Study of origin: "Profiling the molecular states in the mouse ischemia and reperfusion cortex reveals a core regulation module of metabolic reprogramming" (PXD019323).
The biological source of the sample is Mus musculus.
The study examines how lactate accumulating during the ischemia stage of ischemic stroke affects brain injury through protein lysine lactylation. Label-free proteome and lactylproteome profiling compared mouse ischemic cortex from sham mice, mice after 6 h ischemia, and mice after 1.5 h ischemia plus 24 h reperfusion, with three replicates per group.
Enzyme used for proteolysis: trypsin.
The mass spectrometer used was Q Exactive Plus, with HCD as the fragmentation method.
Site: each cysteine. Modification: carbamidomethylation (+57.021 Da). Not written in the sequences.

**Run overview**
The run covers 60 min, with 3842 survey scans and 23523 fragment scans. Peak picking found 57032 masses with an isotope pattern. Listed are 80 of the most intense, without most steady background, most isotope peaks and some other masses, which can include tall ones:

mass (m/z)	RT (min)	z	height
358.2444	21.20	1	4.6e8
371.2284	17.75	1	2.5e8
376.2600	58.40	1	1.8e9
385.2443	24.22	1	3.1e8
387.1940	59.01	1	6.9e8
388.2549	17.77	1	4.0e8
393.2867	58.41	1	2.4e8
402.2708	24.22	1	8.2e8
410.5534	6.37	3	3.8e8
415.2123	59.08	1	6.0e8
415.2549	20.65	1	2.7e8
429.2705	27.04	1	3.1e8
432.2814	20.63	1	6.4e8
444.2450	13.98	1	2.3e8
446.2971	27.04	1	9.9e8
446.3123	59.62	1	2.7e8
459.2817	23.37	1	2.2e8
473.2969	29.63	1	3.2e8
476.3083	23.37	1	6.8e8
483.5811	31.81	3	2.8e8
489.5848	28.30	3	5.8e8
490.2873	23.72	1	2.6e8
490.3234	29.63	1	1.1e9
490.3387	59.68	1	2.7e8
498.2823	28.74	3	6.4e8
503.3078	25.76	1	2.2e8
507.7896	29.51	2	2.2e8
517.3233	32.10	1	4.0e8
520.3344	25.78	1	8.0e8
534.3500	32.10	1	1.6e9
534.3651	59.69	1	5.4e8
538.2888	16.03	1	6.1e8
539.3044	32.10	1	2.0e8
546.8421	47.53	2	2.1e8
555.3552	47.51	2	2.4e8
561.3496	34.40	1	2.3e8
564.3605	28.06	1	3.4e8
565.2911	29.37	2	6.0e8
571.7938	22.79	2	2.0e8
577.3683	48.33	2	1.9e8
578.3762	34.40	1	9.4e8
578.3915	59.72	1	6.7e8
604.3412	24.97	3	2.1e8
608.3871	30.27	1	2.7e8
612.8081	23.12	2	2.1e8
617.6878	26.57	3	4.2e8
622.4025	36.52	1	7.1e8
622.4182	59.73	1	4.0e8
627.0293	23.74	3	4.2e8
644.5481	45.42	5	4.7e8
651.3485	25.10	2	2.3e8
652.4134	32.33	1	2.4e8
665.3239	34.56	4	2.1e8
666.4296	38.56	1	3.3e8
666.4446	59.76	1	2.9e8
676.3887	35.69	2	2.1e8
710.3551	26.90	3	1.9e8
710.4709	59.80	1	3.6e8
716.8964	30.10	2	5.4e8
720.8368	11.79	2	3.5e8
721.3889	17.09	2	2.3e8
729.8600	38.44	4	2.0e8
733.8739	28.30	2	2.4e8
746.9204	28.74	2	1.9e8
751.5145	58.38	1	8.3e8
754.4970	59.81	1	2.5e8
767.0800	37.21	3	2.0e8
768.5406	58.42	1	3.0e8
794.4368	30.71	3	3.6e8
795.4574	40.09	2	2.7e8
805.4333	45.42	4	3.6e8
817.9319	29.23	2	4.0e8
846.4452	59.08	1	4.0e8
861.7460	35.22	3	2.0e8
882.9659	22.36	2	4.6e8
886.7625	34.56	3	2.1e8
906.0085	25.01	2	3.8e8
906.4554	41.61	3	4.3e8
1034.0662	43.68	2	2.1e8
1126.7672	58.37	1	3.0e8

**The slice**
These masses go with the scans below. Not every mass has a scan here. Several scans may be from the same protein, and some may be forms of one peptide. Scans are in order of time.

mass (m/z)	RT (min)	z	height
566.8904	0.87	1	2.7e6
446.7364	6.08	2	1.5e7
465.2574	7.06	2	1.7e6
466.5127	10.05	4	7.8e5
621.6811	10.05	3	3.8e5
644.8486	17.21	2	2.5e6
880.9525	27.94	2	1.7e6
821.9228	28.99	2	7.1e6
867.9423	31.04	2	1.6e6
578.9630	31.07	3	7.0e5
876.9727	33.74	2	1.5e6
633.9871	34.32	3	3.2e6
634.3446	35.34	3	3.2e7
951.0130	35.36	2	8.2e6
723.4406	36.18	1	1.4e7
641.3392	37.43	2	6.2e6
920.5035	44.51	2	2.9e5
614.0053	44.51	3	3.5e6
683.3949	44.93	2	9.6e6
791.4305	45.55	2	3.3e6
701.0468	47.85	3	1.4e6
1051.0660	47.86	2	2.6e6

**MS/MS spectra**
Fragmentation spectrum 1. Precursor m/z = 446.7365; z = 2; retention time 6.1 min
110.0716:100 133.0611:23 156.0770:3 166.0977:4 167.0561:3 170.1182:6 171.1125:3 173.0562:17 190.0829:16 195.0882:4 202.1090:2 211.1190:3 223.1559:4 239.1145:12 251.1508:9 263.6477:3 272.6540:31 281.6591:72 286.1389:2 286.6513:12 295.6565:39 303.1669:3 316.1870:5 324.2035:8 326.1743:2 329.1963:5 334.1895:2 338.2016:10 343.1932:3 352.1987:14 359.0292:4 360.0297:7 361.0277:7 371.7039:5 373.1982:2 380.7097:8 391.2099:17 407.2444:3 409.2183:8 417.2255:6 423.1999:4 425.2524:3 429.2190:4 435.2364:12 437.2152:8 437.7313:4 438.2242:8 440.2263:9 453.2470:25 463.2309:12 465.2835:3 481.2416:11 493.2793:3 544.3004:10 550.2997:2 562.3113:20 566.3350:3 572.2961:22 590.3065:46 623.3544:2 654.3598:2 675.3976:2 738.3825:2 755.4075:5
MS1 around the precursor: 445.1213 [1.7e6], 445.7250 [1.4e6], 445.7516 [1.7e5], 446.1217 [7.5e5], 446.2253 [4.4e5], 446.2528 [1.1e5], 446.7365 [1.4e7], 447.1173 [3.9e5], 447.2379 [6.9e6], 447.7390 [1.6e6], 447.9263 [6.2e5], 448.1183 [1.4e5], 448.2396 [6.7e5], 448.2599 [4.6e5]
Peptide call: HTK[+86.0368]HLGN
How sure: highly likely
Lower-ranked matches: nothing close
From: Acyl-coenzyme A thioesterase 13 (Acot13, Q9CQR4)
Ion assignments: 110.0716 imm H, 133.0611 y1, 171.1125 internal-LG, 173.0562 y2-NH3, 190.0829 y2, 211.1190 a2, 223.1559 internal-HL-CO, 239.1145 b2, 251.1508 internal-HL, 286.1389 y3-NH3, 286.6513 b4-H2O^2, 295.6565 b4^2, 303.1669 y3, 316.1870 internal-TK[+86.0368], 343.1932 b5-H2O^2, 352.1987 b5^2, 371.7039 b6-H2O^2, 380.7097 b6^2, 423.1999 y4-NH3, 425.2524 a3, 435.2364 b3-H2O, 437.7313 p-H2O^2, 438.2242 p-NH3^2, 440.2263 y4, 453.2470 b3, 465.2835 internal-K[+86.0368]HL, 562.3113 a4, 566.3350 internal-TK[+86.0368]HL, 572.2961 b4-H2O, 590.3065 b4, 654.3598 y5, 738.3825 y6-NH3, 755.4075 y6

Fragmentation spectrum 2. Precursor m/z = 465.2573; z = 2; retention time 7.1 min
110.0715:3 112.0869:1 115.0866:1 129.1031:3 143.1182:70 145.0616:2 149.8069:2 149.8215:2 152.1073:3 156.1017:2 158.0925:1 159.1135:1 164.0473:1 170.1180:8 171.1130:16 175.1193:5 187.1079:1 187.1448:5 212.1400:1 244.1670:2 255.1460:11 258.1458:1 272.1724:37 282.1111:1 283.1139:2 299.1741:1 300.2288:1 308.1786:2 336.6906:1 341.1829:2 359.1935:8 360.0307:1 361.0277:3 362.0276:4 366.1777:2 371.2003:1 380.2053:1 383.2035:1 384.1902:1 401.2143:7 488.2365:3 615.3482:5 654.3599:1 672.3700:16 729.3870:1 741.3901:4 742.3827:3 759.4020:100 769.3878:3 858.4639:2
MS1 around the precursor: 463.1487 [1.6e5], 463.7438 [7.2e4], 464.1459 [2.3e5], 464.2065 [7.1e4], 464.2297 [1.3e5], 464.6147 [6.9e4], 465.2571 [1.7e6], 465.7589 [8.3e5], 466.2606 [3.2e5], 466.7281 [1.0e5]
Peptide call: AVSGK[+86.0368]EPR
How sure: highly likely
Lower-ranked matches: nothing close
From: 26S proteasome non-ATPase regulatory subunit 3 (Psmd3, P14685)
Ion assignments: 112.0869 imm R-NH3, 143.1182 a2, 145.0616 internal-SG, 158.0925 y1-NH3, 159.1135 internal-VS-CO, 171.1130 b2, 175.1193 y1, 187.1079 internal-VS, 255.1460 y2-NH3, 258.1458 b3, 272.1724 y2, 299.1741 y4-H2O^2, 308.1786 y4^2, 336.6906 y5^2, 341.1829 internal-SGK[+86.0368]-H2O, 359.1935 internal-SGK[+86.0368], 371.2003 y6-H2O^2, 380.2053 y6^2, 383.2035 y3-H2O, 384.1902 y3-NH3, 401.2143 y3, 488.2365 internal-SGK[+86.0368]E, 615.3482 y4, 654.3599 y5-H2O, 672.3700 y5, 741.3901 y6-H2O, 742.3827 y6-NH3, 759.4020 y6, 858.4639 y7

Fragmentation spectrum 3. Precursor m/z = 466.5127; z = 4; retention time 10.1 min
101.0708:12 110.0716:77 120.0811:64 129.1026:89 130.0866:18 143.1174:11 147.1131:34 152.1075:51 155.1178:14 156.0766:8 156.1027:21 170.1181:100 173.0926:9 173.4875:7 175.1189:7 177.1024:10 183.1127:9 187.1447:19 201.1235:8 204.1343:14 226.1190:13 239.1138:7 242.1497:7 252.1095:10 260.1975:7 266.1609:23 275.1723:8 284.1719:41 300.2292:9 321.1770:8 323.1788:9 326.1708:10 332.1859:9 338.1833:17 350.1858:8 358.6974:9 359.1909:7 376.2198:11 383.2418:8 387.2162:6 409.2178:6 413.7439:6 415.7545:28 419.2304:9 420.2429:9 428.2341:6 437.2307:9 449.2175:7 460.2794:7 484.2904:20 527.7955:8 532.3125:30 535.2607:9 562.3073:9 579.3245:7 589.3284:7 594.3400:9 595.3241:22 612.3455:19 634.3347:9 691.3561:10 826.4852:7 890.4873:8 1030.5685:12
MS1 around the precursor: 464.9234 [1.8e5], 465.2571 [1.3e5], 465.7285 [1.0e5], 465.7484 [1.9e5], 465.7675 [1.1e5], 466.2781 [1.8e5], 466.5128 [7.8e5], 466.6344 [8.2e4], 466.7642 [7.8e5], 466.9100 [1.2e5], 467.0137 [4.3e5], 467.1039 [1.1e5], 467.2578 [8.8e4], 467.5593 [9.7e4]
Peptide call: KAPQHTAVGFK[+86.0368]QTVHK
How sure: highly likely
Lower-ranked matches: nothing close
From: 26S proteasome non-ATPase regulatory subunit 3 (Psmd3, P14685)
Ion assignments: 101.0708 imm Q, 110.0716 imm H, 120.0811 imm F, 129.1026 y1-H2O, 130.0866 y1-NH3, 147.1131 y1, 183.1127 b2-NH3, 266.1609 y2-H2O, 284.1719 y2, 323.1788 b6-H2O^2, 332.1859 b6^2, 338.1833 internal-TVH, 358.6974 b7-H2O^2, 359.1909 b7-NH3^2, 383.2418 y3, 409.2178 internal-HTAV, 413.7439 y6^2, 419.2304 internal-GFK[+86.0368], 437.2307 b9-NH3^2, 484.2904 y4, 535.2607 internal-PQHTA, 562.3073 b5, 594.3400 y5-H2O, 595.3241 y5-NH3, 612.3455 y5, 634.3347 internal-PQHTAV, 826.4852 y6, 890.4873 b9, 1030.5685 y8

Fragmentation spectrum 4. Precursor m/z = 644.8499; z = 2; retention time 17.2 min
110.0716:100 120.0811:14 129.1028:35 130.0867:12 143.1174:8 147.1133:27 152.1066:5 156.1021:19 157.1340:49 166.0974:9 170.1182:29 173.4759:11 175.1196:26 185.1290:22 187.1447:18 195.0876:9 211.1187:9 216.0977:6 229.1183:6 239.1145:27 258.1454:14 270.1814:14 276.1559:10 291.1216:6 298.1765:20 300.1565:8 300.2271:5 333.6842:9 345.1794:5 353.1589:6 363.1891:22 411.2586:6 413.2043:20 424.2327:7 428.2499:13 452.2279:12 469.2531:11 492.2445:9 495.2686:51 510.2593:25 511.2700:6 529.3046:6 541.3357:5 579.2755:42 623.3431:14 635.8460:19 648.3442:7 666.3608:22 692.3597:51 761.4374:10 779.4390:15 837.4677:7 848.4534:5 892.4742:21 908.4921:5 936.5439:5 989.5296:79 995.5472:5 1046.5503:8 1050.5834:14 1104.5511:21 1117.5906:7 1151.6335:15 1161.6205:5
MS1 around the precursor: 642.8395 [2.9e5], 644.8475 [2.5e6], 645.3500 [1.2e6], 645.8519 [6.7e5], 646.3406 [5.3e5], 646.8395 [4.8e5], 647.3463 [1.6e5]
Peptide call: HTNVK[+86.0368]IFSEK
How sure: highly likely
Lower-ranked matches: nothing close
From: NCK-interacting protein with SH3 domain (Nckipsd, Q9ESJ4)
Ion assignments: 110.0716 imm H, 120.0811 imm F, 129.1028 y1-H2O, 130.0867 y1-NH3, 147.1133 y1, 211.1187 a2, 239.1145 b2, 258.1454 y2-H2O, 276.1559 y2, 333.6842 b5^2, 345.1794 y3-H2O, 353.1589 b3, 363.1891 y3, 424.2327 a4, 428.2499 internal-NVK[+86.0368], 452.2279 b4, 492.2445 y4-H2O, 510.2593 y4, 541.3357 internal-NVK[+86.0368]I, 623.3431 y5, 635.8460 p-H2O^2, 648.3442 b5-H2O, 666.3608 b5, 761.4374 b6-H2O, 779.4390 b6, 837.4677 y6, 908.4921 b7-H2O, 936.5439 y7, 1050.5834 y8, 1151.6335 y9

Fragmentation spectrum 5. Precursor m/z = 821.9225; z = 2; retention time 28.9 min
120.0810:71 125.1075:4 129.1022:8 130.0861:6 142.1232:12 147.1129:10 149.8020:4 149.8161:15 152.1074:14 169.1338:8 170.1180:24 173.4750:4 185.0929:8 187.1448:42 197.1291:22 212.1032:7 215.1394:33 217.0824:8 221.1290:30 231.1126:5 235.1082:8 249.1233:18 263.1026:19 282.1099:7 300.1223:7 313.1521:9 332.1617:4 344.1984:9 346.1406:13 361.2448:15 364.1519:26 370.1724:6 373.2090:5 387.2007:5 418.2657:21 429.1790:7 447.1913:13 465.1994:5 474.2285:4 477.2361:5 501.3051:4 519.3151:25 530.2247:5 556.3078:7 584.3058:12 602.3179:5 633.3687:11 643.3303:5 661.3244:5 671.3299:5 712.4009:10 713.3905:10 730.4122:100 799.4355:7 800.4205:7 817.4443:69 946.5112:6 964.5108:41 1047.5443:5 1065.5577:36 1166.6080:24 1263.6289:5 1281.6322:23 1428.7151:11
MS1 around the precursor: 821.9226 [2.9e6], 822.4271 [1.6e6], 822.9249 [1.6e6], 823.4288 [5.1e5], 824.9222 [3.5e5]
Peptide call: LTFDTTFSPNTGK[+86.0368]K
How sure: highly likely
Lower-ranked matches: nothing close
From: Non-selective voltage-gated ion channel VDAC2 (Vdac2, Q60930)
Ion assignments: 120.0810 imm F, 129.1022 y1-H2O, 130.0861 y1-NH3, 147.1129 y1, 185.0929 internal-SP, 187.1448 a2, 197.1291 b2-H2O, 212.1032 internal-PN, 215.1394 b2, 217.0824 internal-DT, 221.1290 internal-TF-CO, 231.1126 internal-TF-H2O, 235.1082 internal-FS, 249.1233 internal-TF, 263.1026 internal-FD, 313.1521 internal-PNT, 332.1617 internal-FSP, 344.1984 b3-H2O, 346.1406 internal-TFD-H2O, 361.2448 y2, 364.1519 internal-TFD, 370.1724 internal-PNTG, 373.2090 internal-TGK[+86.0368], 418.2657 y3, 465.1994 internal-TFDT, 477.2361 b4, 501.3051 y4-H2O, 519.3151 y4, 584.3058 internal-PNTGK[+86.0368], 661.3244 b6-H2O, 712.4009 y6-H2O, 713.3905 y6-NH3, 730.4122 y6, 799.4355 y7-H2O, 800.4205 y7-NH3, 817.4443 y7, 946.5112 y8-H2O, 964.5108 y8, 1047.5443 y9-H2O, 1065.5577 y9, 1166.6080 y10, 1263.6289 y11-H2O, 1281.6322 y11, 1428.7151 y12

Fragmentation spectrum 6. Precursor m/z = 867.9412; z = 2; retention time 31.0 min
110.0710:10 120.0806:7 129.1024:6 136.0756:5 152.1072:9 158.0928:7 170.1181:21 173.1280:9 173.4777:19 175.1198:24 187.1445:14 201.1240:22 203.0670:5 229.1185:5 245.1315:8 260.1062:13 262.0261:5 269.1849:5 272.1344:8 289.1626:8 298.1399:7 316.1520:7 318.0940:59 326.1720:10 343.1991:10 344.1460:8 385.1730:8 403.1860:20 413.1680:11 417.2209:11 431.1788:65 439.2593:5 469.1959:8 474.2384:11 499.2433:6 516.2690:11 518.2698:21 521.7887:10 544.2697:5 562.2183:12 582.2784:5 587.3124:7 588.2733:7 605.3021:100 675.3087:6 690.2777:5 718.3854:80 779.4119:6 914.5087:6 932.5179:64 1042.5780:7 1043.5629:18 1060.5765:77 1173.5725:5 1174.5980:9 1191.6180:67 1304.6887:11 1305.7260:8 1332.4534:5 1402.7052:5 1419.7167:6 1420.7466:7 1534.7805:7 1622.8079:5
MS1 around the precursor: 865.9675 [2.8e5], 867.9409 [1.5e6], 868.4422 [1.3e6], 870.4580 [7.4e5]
Peptide call: ISDDLMQK[+86.0368]ISTQNR
How sure: highly likely
Lower-ranked matches: nothing close
From: 26S proteasome non-ATPase regulatory subunit 3 (Psmd3, P14685)
Ion assignments: 158.0928 y1-NH3, 173.1280 a2, 175.1198 y1, 201.1240 b2, 203.0670 internal-SD, 229.1185 internal-DL, 245.1315 internal-LM, 260.1062 internal-MQ, 272.1344 y2-NH3, 289.1626 y2, 298.1399 b3-H2O, 316.1520 b3, 318.0940 internal-SDD, 343.1991 internal-QK[+86.0368], 344.1460 internal-DDL, 403.1860 a4, 413.1680 b4-H2O, 417.2209 y3, 431.1788 b4, 474.2384 internal-MQK[+86.0368], 516.2690 a5, 518.2698 y4, 521.7887 y8-H2O^2, 544.2697 b5, 587.3124 y9-H2O^2, 588.2733 y5-NH3, 605.3021 y5, 675.3087 b6, 718.3854 y6, 914.5087 y7-H2O, 932.5179 y7, 1042.5780 y8-H2O, 1060.5765 y8, 1174.5980 y9-NH3, 1191.6180 y9, 1402.7052 y11-NH3, 1419.7167 y11

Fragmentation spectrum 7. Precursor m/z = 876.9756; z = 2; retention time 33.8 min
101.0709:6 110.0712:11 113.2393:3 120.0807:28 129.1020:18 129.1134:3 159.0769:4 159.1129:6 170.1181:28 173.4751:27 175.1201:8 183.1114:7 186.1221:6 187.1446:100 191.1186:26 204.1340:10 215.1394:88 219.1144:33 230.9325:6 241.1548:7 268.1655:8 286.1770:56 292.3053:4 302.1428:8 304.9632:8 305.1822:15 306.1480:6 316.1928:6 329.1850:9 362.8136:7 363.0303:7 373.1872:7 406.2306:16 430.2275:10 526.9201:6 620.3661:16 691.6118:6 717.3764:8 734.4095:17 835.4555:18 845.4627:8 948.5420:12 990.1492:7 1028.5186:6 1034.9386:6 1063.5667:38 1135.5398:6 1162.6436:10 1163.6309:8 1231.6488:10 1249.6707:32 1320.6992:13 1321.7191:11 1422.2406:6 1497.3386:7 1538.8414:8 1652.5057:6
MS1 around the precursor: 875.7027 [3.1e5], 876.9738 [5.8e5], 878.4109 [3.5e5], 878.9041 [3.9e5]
Peptide call: TLAFASVDLTNK[+86.0368]TTGK
How sure: highly likely
Lower-ranked matches: nothing close
From: Acyl-coenzyme A thioesterase 13 (Acot13, Q9CQR4)
Ion assignments: 120.0807 imm F, 129.1020 y1-H2O, 159.0769 internal-AS, 187.1446 a2, 191.1186 internal-AF-CO, 204.1340 y2, 215.1394 b2, 219.1144 internal-AF, 268.1655 b3-H2O, 286.1770 b3, 305.1822 y3, 306.1480 internal-FAS, 329.1850 internal-NK[+86.0368], 406.2306 y4, 620.3661 y5, 717.3764 y6-NH3, 734.4095 y6, 835.4555 y7, 948.5420 y8, 1063.5667 y9, 1162.6436 y10, 1231.6488 y11-H2O, 1249.6707 y11, 1320.6992 y12

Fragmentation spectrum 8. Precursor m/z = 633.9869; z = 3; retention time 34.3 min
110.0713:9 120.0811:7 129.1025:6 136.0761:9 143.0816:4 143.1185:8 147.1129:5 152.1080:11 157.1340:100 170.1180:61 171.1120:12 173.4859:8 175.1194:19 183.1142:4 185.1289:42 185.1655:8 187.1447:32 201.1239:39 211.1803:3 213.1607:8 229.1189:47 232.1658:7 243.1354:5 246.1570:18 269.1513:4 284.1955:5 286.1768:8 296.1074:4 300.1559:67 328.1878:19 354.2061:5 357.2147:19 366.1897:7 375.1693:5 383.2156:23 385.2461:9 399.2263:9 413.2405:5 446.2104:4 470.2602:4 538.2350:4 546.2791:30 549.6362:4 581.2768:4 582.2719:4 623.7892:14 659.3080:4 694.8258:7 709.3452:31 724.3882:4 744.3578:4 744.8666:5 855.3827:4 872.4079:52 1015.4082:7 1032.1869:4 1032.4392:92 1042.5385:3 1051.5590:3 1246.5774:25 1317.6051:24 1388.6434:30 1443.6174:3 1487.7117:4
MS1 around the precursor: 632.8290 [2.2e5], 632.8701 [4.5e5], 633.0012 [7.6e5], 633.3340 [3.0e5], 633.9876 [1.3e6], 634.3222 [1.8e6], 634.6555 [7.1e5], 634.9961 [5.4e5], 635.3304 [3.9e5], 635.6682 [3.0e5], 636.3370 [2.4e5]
Peptide call: ALDLVAAK[+86.0368]CYYYHAR
How sure: highly likely
Lower-ranked matches: nothing close
From: 26S proteasome non-ATPase regulatory subunit 3 (Psmd3, P14685)
Ion assignments: 110.0713 imm H, 136.0761 imm Y, 143.0816 internal-AA, 143.1185 internal-VA-CO, 157.1340 a2, 171.1120 internal-VA, 175.1194 y1, 185.1289 b2, 185.1655 internal-LV-CO, 201.1239 internal-LD-CO, 213.1607 internal-LV, 229.1189 internal-LD, 246.1570 y2, 284.1955 internal-LVA, 286.1768 internal-AK[+86.0368], 300.1559 b3, 328.1878 internal-DLV, 357.2147 internal-AAK[+86.0368], 366.1897 y3-NH3, 375.1693 internal-K[+86.0368]C, 383.2156 y3, 385.2461 a4, 399.2263 internal-DLVA, 413.2405 b4, 446.2104 internal-AK[+86.0368]C, 538.2350 internal-K[+86.0368]CY, 546.2791 y4, 623.7892 y8^2, 659.3080 y9^2, 694.8258 y10^2, 709.3452 y5, 744.3578 y11^2, 855.3827 y6-NH3, 872.4079 y6, 1015.4082 y7-NH3, 1032.4392 y7, 1246.5774 y8, 1317.6051 y9, 1388.6434 y10, 1487.7117 y11

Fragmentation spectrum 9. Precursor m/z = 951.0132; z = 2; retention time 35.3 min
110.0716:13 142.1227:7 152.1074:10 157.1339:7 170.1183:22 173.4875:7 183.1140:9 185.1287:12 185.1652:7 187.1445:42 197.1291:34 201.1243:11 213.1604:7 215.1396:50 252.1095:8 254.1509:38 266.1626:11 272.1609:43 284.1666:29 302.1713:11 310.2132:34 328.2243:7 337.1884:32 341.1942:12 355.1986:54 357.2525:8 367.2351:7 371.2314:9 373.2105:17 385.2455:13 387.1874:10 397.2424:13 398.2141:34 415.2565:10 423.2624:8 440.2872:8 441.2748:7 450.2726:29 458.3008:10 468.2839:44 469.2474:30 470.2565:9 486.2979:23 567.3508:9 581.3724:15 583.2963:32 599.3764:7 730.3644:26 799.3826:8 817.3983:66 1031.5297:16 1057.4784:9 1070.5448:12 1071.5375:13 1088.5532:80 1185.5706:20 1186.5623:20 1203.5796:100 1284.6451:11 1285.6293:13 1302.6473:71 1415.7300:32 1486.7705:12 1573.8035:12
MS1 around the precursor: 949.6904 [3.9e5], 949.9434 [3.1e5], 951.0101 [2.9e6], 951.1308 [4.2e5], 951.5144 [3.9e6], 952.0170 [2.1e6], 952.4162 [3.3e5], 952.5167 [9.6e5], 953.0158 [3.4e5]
Peptide call: LTLSALVDGK[+86.0368]SFNAGGHK
How sure: highly likely
Lower-ranked matches: nothing close
From: Non-selective voltage-gated ion channel VDAC2 (Vdac2, Q60930)
Ion assignments: 110.0716 imm H, 157.1339 internal-AL-CO, 183.1140 internal-LS-H2O, 185.1287 internal-AL, 185.1652 internal-LV-CO, 187.1445 a2, 197.1291 b2-H2O, 201.1243 internal-LS, 213.1604 internal-LV, 215.1396 b2, 252.1095 internal-GGH, 266.1626 y2-H2O, 272.1609 internal-GK[+86.0368], 302.1713 internal-K[+86.0368]S, 310.2132 b3-H2O, 328.2243 b3, 341.1942 y3, 371.2314 internal-SALV, 373.2105 internal-TLSA, 385.2455 internal-LSAL, 387.1874 internal-DGK[+86.0368], 397.2424 b4-H2O, 398.2141 y4, 415.2565 b4, 458.3008 a5, 468.2839 b5-H2O, 486.2979 b5, 581.3724 b6-H2O, 583.2963 y6, 599.3764 b6, 730.3644 y7, 799.3826 y8-H2O, 817.3983 y8, 1031.5297 y9, 1070.5448 y10-H2O, 1088.5532 y10, 1185.5706 y11-H2O, 1186.5623 y11-NH3, 1203.5796 y11, 1284.6451 y12-H2O, 1285.6293 y12-NH3, 1302.6473 y12, 1415.7300 y13, 1486.7705 y14, 1573.8035 y15

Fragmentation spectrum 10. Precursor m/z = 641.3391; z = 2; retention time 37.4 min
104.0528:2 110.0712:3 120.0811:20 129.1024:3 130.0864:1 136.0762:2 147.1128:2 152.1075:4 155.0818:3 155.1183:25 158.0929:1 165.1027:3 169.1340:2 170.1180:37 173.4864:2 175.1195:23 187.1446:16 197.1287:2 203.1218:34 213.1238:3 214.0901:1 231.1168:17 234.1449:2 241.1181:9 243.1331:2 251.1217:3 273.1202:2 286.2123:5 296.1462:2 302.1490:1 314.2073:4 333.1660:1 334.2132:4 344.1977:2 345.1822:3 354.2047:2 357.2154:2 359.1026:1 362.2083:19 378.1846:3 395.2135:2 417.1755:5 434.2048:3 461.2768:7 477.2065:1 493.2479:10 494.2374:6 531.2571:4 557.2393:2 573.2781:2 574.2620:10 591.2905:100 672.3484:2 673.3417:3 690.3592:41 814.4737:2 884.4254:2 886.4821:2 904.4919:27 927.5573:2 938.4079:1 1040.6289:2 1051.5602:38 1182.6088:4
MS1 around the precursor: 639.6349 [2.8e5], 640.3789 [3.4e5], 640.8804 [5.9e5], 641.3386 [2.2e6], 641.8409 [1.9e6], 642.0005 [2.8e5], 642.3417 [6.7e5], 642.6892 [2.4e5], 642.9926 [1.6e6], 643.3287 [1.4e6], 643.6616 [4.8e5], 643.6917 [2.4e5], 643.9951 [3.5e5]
Peptide call: VMFK[+86.0368]VPGFDR
How sure: highly likely
Lower-ranked matches: nothing close
From: Acyl-coenzyme A thioesterase 13 (Acot13, Q9CQR4)
Ion assignments: 104.0528 imm M, 120.0811 imm F, 155.0818 internal-PG, 158.0929 y1-NH3, 169.1340 internal-VP-CO, 175.1195 y1, 197.1287 internal-VP, 203.1218 a2, 231.1168 b2, 273.1202 y2-NH3, 286.2123 internal-K[+86.0368]V-CO, 296.1462 y5^2, 302.1490 internal-PGF, 314.2073 internal-K[+86.0368]V, 334.2132 internal-FK[+86.0368]-CO, 362.2083 internal-FK[+86.0368], 378.1846 b3, 417.1755 internal-PGFD, 461.2768 internal-FK[+86.0368]V, 477.2065 y4-NH3, 493.2479 internal-MFK[+86.0368], 494.2374 y4, 573.2781 y5-H2O, 574.2620 y5-NH3, 591.2905 y5, 672.3484 y6-H2O, 690.3592 y6, 886.4821 y7-H2O, 904.4919 y7, 1051.5602 y8, 1182.6088 y9

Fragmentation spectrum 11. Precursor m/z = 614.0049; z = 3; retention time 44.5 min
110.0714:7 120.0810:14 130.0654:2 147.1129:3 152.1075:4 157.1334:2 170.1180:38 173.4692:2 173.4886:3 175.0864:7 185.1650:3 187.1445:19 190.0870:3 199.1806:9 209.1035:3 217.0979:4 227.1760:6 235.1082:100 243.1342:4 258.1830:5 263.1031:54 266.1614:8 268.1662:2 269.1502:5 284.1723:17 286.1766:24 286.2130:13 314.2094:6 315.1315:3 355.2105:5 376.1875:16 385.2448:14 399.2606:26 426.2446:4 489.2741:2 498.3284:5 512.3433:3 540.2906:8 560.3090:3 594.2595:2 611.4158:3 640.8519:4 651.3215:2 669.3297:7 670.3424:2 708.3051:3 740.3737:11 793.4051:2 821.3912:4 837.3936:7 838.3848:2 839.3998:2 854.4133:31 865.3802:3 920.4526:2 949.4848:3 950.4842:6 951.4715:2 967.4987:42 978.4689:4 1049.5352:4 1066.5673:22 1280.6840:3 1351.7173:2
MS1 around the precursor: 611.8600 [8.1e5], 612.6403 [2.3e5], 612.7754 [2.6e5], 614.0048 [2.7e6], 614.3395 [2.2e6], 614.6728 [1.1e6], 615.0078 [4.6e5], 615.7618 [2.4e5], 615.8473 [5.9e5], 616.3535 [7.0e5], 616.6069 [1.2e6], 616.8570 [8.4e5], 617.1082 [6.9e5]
Peptide call: DFLLAK[+86.0368]VINAENAAHK
How sure: highly likely
Lower-ranked matches: nothing close
From: Signal-induced proliferation-associated 1-like protein 1 (Sipa1l1, Q8C0T5) (or a close relative)
Ion assignments: 110.0714 imm H, 120.0810 imm F, 147.1129 y1, 199.1806 internal-LL-CO, 209.1035 internal-AH, 227.1760 internal-LL, 235.1082 a2, 258.1830 internal-AK[+86.0368]-CO, 263.1031 b2, 266.1614 y2-H2O, 284.1723 y2, 286.1766 internal-AK[+86.0368], 286.2130 internal-K[+86.0368]V-CO, 314.2094 internal-K[+86.0368]V, 315.1315 internal-NAE, 355.2105 y3, 376.1875 b3, 385.2448 internal-AK[+86.0368]V, 399.2606 internal-LAK[+86.0368], 426.2446 y4, 489.2741 b4, 498.3284 internal-LAK[+86.0368]V, 512.3433 internal-LLAK[+86.0368], 540.2906 y5, 560.3090 b5, 640.8519 y11^2, 651.3215 y6-H2O, 669.3297 y6, 740.3737 y7, 837.3936 y8-NH3, 854.4133 y8, 949.4848 y9-H2O, 967.4987 y9, 1049.5352 y10-NH3, 1066.5673 y10

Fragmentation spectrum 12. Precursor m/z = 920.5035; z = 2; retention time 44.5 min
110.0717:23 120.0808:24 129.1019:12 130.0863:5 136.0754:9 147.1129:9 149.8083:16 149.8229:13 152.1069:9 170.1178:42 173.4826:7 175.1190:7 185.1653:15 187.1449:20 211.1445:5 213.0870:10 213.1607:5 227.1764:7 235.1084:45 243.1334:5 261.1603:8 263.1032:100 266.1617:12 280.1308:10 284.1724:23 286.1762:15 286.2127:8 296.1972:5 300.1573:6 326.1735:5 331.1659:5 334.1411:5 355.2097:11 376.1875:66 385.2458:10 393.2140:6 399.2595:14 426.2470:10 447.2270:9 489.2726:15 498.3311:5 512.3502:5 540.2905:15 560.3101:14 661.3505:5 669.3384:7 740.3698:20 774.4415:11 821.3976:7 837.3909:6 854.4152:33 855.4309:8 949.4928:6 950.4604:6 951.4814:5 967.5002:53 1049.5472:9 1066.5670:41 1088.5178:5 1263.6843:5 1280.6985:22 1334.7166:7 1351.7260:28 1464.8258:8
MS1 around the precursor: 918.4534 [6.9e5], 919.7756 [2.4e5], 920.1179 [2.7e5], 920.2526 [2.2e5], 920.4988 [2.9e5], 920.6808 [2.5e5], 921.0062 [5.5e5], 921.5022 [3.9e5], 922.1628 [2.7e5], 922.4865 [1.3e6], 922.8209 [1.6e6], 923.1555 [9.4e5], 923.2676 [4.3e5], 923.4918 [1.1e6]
Same neutral mass as scan 11, at another charge and at about the same time. The peaks in common include scan 11's y3, y4, y5, y6, y7, y8, y9 and y10.
Peptide call: DFLLAK[+86.0368]VINAENAAHK
How sure: highly likely
Lower-ranked matches: nothing close
From: Signal-induced proliferation-associated 1-like protein 1 (Sipa1l1, Q8C0T5) (or a close relative)
Ion assignments: 110.0717 imm H, 120.0808 imm F, 129.1019 y1-H2O, 130.0863 y1-NH3, 147.1129 y1, 185.1653 internal-VI-CO, 213.1607 internal-VI, 227.1764 internal-LL, 235.1084 a2, 261.1603 internal-FL, 263.1032 b2, 266.1617 y2-H2O, 284.1724 y2, 286.1762 internal-AK[+86.0368], 355.2097 y3, 376.1875 b3, 385.2458 internal-AK[+86.0368]V, 399.2595 internal-LAK[+86.0368], 426.2470 y4, 489.2726 b4, 498.3311 internal-LAK[+86.0368]V, 540.2905 y5, 560.3101 b5, 669.3384 y6, 740.3698 y7, 774.4415 b6, 837.3909 y8-NH3, 854.4152 y8, 949.4928 y9-H2O, 967.5002 y9, 1049.5472 y10-NH3, 1066.5670 y10, 1280.6985 y11, 1334.7166 y12-NH3, 1351.7260 y12, 1464.8258 y13

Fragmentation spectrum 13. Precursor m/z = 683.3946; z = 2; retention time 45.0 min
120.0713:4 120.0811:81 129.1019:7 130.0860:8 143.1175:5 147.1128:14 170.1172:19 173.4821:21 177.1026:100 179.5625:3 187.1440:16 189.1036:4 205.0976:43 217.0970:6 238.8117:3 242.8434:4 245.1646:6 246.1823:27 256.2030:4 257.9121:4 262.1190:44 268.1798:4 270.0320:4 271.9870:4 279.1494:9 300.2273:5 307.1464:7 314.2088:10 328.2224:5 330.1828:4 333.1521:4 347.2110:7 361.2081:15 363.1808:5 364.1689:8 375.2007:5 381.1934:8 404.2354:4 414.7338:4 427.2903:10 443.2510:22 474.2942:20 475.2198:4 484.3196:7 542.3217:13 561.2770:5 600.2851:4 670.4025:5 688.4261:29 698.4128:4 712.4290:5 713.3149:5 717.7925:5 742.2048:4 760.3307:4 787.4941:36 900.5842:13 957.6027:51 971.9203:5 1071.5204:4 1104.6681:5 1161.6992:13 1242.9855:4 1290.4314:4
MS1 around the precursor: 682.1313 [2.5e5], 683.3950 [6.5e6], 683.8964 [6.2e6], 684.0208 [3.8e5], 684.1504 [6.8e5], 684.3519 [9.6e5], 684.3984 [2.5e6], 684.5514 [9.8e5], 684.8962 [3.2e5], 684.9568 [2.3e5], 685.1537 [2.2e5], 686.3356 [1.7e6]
Peptide call: GFGFGLVK[+86.0368]LDVK
How sure: highly likely
Lower-ranked matches: nothing close
From: Non-selective voltage-gated ion channel VDAC2 (Vdac2, Q60930)
Ion assignments: 120.0811 imm F, 129.1019 y1-H2O, 130.0860 y1-NH3, 147.1128 y1, 177.1026 a2, 205.0976 b2, 246.1823 y2, 262.1190 b3, 300.2273 internal-K[+86.0368]L-CO, 314.2088 internal-VK[+86.0368], 328.2224 internal-K[+86.0368]L, 361.2081 y3, 375.2007 internal-GFGL, 427.2903 internal-LVK[+86.0368], 443.2510 internal-K[+86.0368]LD, 474.2942 y4, 542.3217 internal-VK[+86.0368]LD, 561.2770 b6-H2O, 688.4261 y5, 787.4941 y6, 900.5842 y7, 957.6027 y8, 1104.6681 y9, 1161.6992 y10

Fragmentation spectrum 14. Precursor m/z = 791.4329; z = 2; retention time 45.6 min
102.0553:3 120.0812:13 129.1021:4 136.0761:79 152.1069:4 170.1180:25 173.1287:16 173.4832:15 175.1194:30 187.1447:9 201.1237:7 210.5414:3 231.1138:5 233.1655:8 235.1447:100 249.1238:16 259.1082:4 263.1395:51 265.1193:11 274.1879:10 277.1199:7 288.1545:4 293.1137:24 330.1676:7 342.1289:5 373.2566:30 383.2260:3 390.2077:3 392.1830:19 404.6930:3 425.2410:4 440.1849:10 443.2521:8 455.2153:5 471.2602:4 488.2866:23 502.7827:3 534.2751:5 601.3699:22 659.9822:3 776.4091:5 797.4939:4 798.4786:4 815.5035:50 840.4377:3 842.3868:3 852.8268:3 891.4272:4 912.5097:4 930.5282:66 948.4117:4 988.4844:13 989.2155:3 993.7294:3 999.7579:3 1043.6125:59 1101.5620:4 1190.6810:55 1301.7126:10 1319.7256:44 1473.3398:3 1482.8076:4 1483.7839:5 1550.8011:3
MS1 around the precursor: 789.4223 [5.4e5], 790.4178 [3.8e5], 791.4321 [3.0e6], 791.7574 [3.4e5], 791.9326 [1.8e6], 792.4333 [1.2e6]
Peptide call: VYEFLDK[+86.0368]LDVVR
How sure: highly likely
Lower-ranked matches: nothing close
From: 26S proteasome non-ATPase regulatory subunit 3 (Psmd3, P14685)
Ion assignments: 102.0553 imm E, 120.0812 imm F, 136.0761 imm Y, 175.1194 y1, 235.1447 a2, 249.1238 internal-EF-CO, 259.1082 internal-EF-H2O, 263.1395 b2, 265.1193 internal-YE-CO, 274.1879 y2, 277.1199 internal-EF, 293.1137 internal-YE, 330.1676 internal-DK[+86.0368], 373.2566 y3, 392.1830 b3, 440.1849 internal-YEF, 443.2521 internal-LDK[+86.0368], 471.2602 y4-NH3, 488.2866 y4, 601.3699 y5, 797.4939 y6-H2O, 798.4786 y6-NH3, 815.5035 y6, 912.5097 y7-H2O, 930.5282 y7, 1043.6125 y8, 1190.6810 y9, 1301.7126 y10-H2O, 1319.7256 y10

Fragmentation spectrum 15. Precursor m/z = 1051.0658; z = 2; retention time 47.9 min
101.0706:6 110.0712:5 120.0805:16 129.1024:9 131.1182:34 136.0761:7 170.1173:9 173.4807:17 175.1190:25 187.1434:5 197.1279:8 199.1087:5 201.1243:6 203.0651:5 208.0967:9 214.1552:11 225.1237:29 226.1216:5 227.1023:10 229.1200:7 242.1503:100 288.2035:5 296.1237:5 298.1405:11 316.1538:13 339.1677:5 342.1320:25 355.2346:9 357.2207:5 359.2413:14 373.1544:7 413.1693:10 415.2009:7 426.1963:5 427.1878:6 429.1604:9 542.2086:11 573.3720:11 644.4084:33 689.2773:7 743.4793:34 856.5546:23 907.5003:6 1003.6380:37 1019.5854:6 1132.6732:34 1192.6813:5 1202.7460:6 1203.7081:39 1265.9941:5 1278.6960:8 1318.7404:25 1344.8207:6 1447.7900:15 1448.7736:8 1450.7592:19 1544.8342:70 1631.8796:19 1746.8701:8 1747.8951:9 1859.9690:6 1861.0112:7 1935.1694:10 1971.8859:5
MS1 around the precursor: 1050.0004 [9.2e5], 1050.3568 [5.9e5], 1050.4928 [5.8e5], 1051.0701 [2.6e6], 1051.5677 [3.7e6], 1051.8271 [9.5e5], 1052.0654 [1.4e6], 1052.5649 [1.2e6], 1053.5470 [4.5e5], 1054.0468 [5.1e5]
Peptide call: LQLDSPEDAEFIVAK[+86.0368]AIR
How sure: highly likely
Lower-ranked matches: nothing close
From: 26S proteasome non-ATPase regulatory subunit 3 (Psmd3, P14685)
Ion assignments: 101.0706 imm Q, 120.0805 imm F, 175.1190 y1, 199.1087 internal-PE-CO, 201.1243 internal-LD-CO, 203.0651 internal-DS, 214.1552 a2, 225.1237 b2-NH3, 227.1023 internal-PE, 229.1200 internal-LD, 242.1503 b2, 288.2035 y2, 342.1320 internal-PED, 355.2346 b3, 359.2413 y3, 413.1693 internal-PEDA, 429.1604 internal-DSPE, 542.2086 internal-PEDAE, 573.3720 y4, 644.4084 y5, 689.2773 internal-PEDAEF, 743.4793 y6, 856.5546 y7, 1003.6380 y8, 1132.6732 y9, 1203.7081 y10, 1318.7404 y11, 1447.7900 y12, 1544.8342 y13, 1631.8796 y14, 1859.9690 y16

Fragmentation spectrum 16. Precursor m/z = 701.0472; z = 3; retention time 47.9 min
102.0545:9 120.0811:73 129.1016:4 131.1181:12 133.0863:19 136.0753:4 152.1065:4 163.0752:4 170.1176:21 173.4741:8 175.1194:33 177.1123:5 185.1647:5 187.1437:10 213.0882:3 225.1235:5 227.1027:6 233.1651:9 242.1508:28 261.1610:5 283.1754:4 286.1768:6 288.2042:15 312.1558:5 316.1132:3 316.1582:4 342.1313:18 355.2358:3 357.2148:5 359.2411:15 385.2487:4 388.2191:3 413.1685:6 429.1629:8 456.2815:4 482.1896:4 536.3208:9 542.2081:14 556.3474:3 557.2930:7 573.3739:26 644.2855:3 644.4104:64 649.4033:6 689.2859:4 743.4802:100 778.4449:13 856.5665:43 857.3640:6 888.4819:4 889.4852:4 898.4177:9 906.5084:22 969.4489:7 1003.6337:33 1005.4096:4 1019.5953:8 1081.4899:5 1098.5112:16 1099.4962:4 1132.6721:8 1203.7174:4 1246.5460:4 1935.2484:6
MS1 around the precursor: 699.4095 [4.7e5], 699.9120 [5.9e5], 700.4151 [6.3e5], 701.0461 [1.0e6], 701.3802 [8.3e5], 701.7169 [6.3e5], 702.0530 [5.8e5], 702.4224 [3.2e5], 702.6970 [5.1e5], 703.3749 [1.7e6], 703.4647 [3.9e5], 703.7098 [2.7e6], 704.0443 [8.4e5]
Same neutral mass as scan 15, at another charge and at about the same time. Shared peaks include scan 15's y3, y4, y5, y6, y7, y8, y9 and y10.
Peptide call: LQLDSPEDAEFIVAK[+86.0368]AIR
How sure: highly likely
Lower-ranked matches: nothing close
From: 26S proteasome non-ATPase regulatory subunit 3 (Psmd3, P14685)
Ion assignments: 102.0545 imm E, 120.0811 imm F, 175.1194 y1, 225.1235 b2-NH3, 227.1027 internal-PE, 233.1651 internal-FI-CO, 242.1508 b2, 261.1610 internal-FI, 286.1768 internal-AK[+86.0368], 288.2042 y2, 316.1132 internal-EDA, 342.1313 internal-PED, 355.2358 b3, 357.2148 internal-AK[+86.0368]A, 359.2411 y3, 385.2487 internal-VAK[+86.0368], 413.1685 internal-PEDA, 429.1629 internal-DSPE, 456.2815 internal-VAK[+86.0368]A, 542.2081 internal-PEDAE, 556.3474 y4-NH3, 557.2930 b5, 573.3739 y4, 644.4104 y5, 743.4802 y6, 856.5665 y7, 898.4177 b8, 969.4489 b9, 1003.6337 y8, 1132.6721 y9, 1203.7174 y10

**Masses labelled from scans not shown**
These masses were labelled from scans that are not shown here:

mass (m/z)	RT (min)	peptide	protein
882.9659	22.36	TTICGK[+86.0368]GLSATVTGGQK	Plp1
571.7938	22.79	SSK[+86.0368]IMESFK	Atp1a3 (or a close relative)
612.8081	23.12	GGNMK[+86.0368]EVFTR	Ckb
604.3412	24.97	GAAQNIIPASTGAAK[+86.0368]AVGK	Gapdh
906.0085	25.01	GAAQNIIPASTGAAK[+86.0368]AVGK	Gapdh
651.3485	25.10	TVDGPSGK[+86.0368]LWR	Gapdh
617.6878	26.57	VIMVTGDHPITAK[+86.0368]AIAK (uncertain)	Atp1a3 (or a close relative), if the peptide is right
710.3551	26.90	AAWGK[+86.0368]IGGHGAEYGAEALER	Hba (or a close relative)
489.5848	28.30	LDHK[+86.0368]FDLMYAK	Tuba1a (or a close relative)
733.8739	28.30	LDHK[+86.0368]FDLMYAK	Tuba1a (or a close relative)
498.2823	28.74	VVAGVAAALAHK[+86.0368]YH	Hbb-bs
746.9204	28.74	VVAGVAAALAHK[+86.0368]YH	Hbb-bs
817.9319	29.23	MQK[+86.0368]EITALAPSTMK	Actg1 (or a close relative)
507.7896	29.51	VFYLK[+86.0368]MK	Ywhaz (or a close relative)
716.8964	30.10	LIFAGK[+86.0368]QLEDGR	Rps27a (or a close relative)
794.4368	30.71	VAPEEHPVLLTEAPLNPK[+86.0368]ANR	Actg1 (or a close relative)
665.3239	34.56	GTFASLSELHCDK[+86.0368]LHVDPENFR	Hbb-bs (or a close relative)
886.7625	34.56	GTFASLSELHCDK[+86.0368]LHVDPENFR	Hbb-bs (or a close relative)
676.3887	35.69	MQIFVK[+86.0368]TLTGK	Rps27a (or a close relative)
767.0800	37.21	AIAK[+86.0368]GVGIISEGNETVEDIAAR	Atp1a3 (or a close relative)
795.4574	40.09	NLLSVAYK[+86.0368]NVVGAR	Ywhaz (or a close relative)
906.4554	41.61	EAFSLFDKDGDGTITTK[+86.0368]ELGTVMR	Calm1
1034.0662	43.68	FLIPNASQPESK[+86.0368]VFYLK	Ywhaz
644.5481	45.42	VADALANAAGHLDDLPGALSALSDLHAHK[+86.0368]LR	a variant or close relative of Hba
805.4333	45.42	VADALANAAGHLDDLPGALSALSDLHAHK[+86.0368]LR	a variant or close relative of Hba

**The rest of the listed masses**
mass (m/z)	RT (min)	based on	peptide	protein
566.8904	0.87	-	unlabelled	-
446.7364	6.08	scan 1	HTK[+86.0368]HLGN	Acot13
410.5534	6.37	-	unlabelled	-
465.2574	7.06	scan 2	AVSGK[+86.0368]EPR	Psmd3
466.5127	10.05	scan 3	KAPQHTAVGFK[+86.0368]QTVHK	Psmd3
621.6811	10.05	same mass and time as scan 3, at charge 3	KAPQHTAVGFK[+86.0368]QTVHK	Psmd3
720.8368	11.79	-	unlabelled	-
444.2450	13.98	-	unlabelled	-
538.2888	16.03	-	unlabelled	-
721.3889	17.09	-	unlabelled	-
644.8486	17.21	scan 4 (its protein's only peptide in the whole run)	HTNVK[+86.0368]IFSEK	Nckipsd (rests on one peptide)
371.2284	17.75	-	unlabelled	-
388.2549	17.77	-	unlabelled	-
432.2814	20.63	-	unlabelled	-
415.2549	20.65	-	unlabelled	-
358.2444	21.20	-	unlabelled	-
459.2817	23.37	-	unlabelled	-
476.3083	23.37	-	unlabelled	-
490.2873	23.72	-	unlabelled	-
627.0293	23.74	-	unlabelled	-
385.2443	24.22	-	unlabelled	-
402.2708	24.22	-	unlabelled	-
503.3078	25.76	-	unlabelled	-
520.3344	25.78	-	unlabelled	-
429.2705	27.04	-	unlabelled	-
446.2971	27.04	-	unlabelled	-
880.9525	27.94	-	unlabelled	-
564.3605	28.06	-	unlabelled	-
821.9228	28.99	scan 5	LTFDTTFSPNTGK[+86.0368]K	Vdac2
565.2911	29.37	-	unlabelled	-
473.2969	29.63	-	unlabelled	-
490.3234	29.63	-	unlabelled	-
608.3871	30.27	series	likely a PEG-type polymer or detergent, in a series 44.026 Da apart in neutral mass	-
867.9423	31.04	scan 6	ISDDLMQK[+86.0368]ISTQNR	Psmd3
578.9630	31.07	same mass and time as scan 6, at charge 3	ISDDLMQK[+86.0368]ISTQNR	Psmd3
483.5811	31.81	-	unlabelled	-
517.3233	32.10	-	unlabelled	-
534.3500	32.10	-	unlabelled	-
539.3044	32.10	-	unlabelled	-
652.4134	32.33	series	likely a PEG-type polymer or detergent, in a series 44.026 Da apart in neutral mass	-
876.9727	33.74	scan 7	TLAFASVDLTNK[+86.0368]TTGK	Acot13
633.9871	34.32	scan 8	ALDLVAAK[+86.0368]CYYYHAR	Psmd3
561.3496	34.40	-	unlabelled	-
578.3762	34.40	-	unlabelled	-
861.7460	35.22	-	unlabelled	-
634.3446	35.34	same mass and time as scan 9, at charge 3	LTLSALVDGK[+86.0368]SFNAGGHK	Vdac2
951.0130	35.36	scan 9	LTLSALVDGK[+86.0368]SFNAGGHK	Vdac2
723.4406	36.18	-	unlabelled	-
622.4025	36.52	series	likely a PEG-type polymer or detergent, in a series 44.026 Da apart in neutral mass	-
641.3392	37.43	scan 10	VMFK[+86.0368]VPGFDR	Acot13
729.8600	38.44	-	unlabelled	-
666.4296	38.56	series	likely a PEG-type polymer or detergent, in a series 44.026 Da apart in neutral mass	-
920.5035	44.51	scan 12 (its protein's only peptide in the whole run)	DFLLAK[+86.0368]VINAENAAHK	Sipa1l1 (or a close relative) (rests on one peptide)
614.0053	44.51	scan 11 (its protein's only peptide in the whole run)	DFLLAK[+86.0368]VINAENAAHK	Sipa1l1 (or a close relative) (rests on one peptide)
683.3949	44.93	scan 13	GFGFGLVK[+86.0368]LDVK	Vdac2
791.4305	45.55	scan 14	VYEFLDK[+86.0368]LDVVR	Psmd3
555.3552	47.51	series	likely a PEG-type polymer or detergent, in a series 44.026 Da apart in neutral mass	-
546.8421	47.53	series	likely a PEG-type polymer or detergent, in a series 44.026 Da apart in neutral mass	-
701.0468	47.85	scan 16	LQLDSPEDAEFIVAK[+86.0368]AIR	Psmd3
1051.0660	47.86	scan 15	LQLDSPEDAEFIVAK[+86.0368]AIR	Psmd3
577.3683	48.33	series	likely a PEG-type polymer or detergent, in a series 44.026 Da apart in neutral mass	-
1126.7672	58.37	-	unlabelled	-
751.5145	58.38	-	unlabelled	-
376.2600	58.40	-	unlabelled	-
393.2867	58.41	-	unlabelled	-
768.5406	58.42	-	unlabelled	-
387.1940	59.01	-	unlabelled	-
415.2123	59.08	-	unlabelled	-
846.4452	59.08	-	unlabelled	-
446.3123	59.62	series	likely a PEG-type polymer or detergent, in a series 44.026 Da apart in neutral mass	-
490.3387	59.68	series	likely a PEG-type polymer or detergent, in a series 44.026 Da apart in neutral mass	-
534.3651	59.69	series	likely a PEG-type polymer or detergent, in a series 44.026 Da apart in neutral mass	-
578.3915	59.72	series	likely a PEG-type polymer or detergent, in a series 44.026 Da apart in neutral mass	-
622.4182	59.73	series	likely a PEG-type polymer or detergent, in a series 44.026 Da apart in neutral mass	-
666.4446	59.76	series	likely a PEG-type polymer or detergent, in a series 44.026 Da apart in neutral mass	-
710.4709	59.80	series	likely a PEG-type polymer or detergent, in a series 44.026 Da apart in neutral mass	-
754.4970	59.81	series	likely a PEG-type polymer or detergent, in a series 44.026 Da apart in neutral mass	-

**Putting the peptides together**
- Scans 1, 7 and 10: 3 peptides of Acyl-coenzyme A thioesterase 13 (Acot13, Q9CQR4). These scans cover residues 14-23, 112-127 and 134-140 of its 140 residues.
- Scans 2, 3, 6, 8, 14, 15 and 16: 6 peptides of 26S proteasome non-ATPase regulatory subunit 3 (Psmd3, P14685). These scans cover residues 81-88, 183-196, 198-224, 311-326 and 422-439 of its 530 residues.
- Scans 5, 9 and 13: 3 peptides of Non-selective voltage-gated ion channel VDAC2 (Vdac2, Q60930). These scans cover residues 33-44, 109-122 and 269-286 of its 295 residues.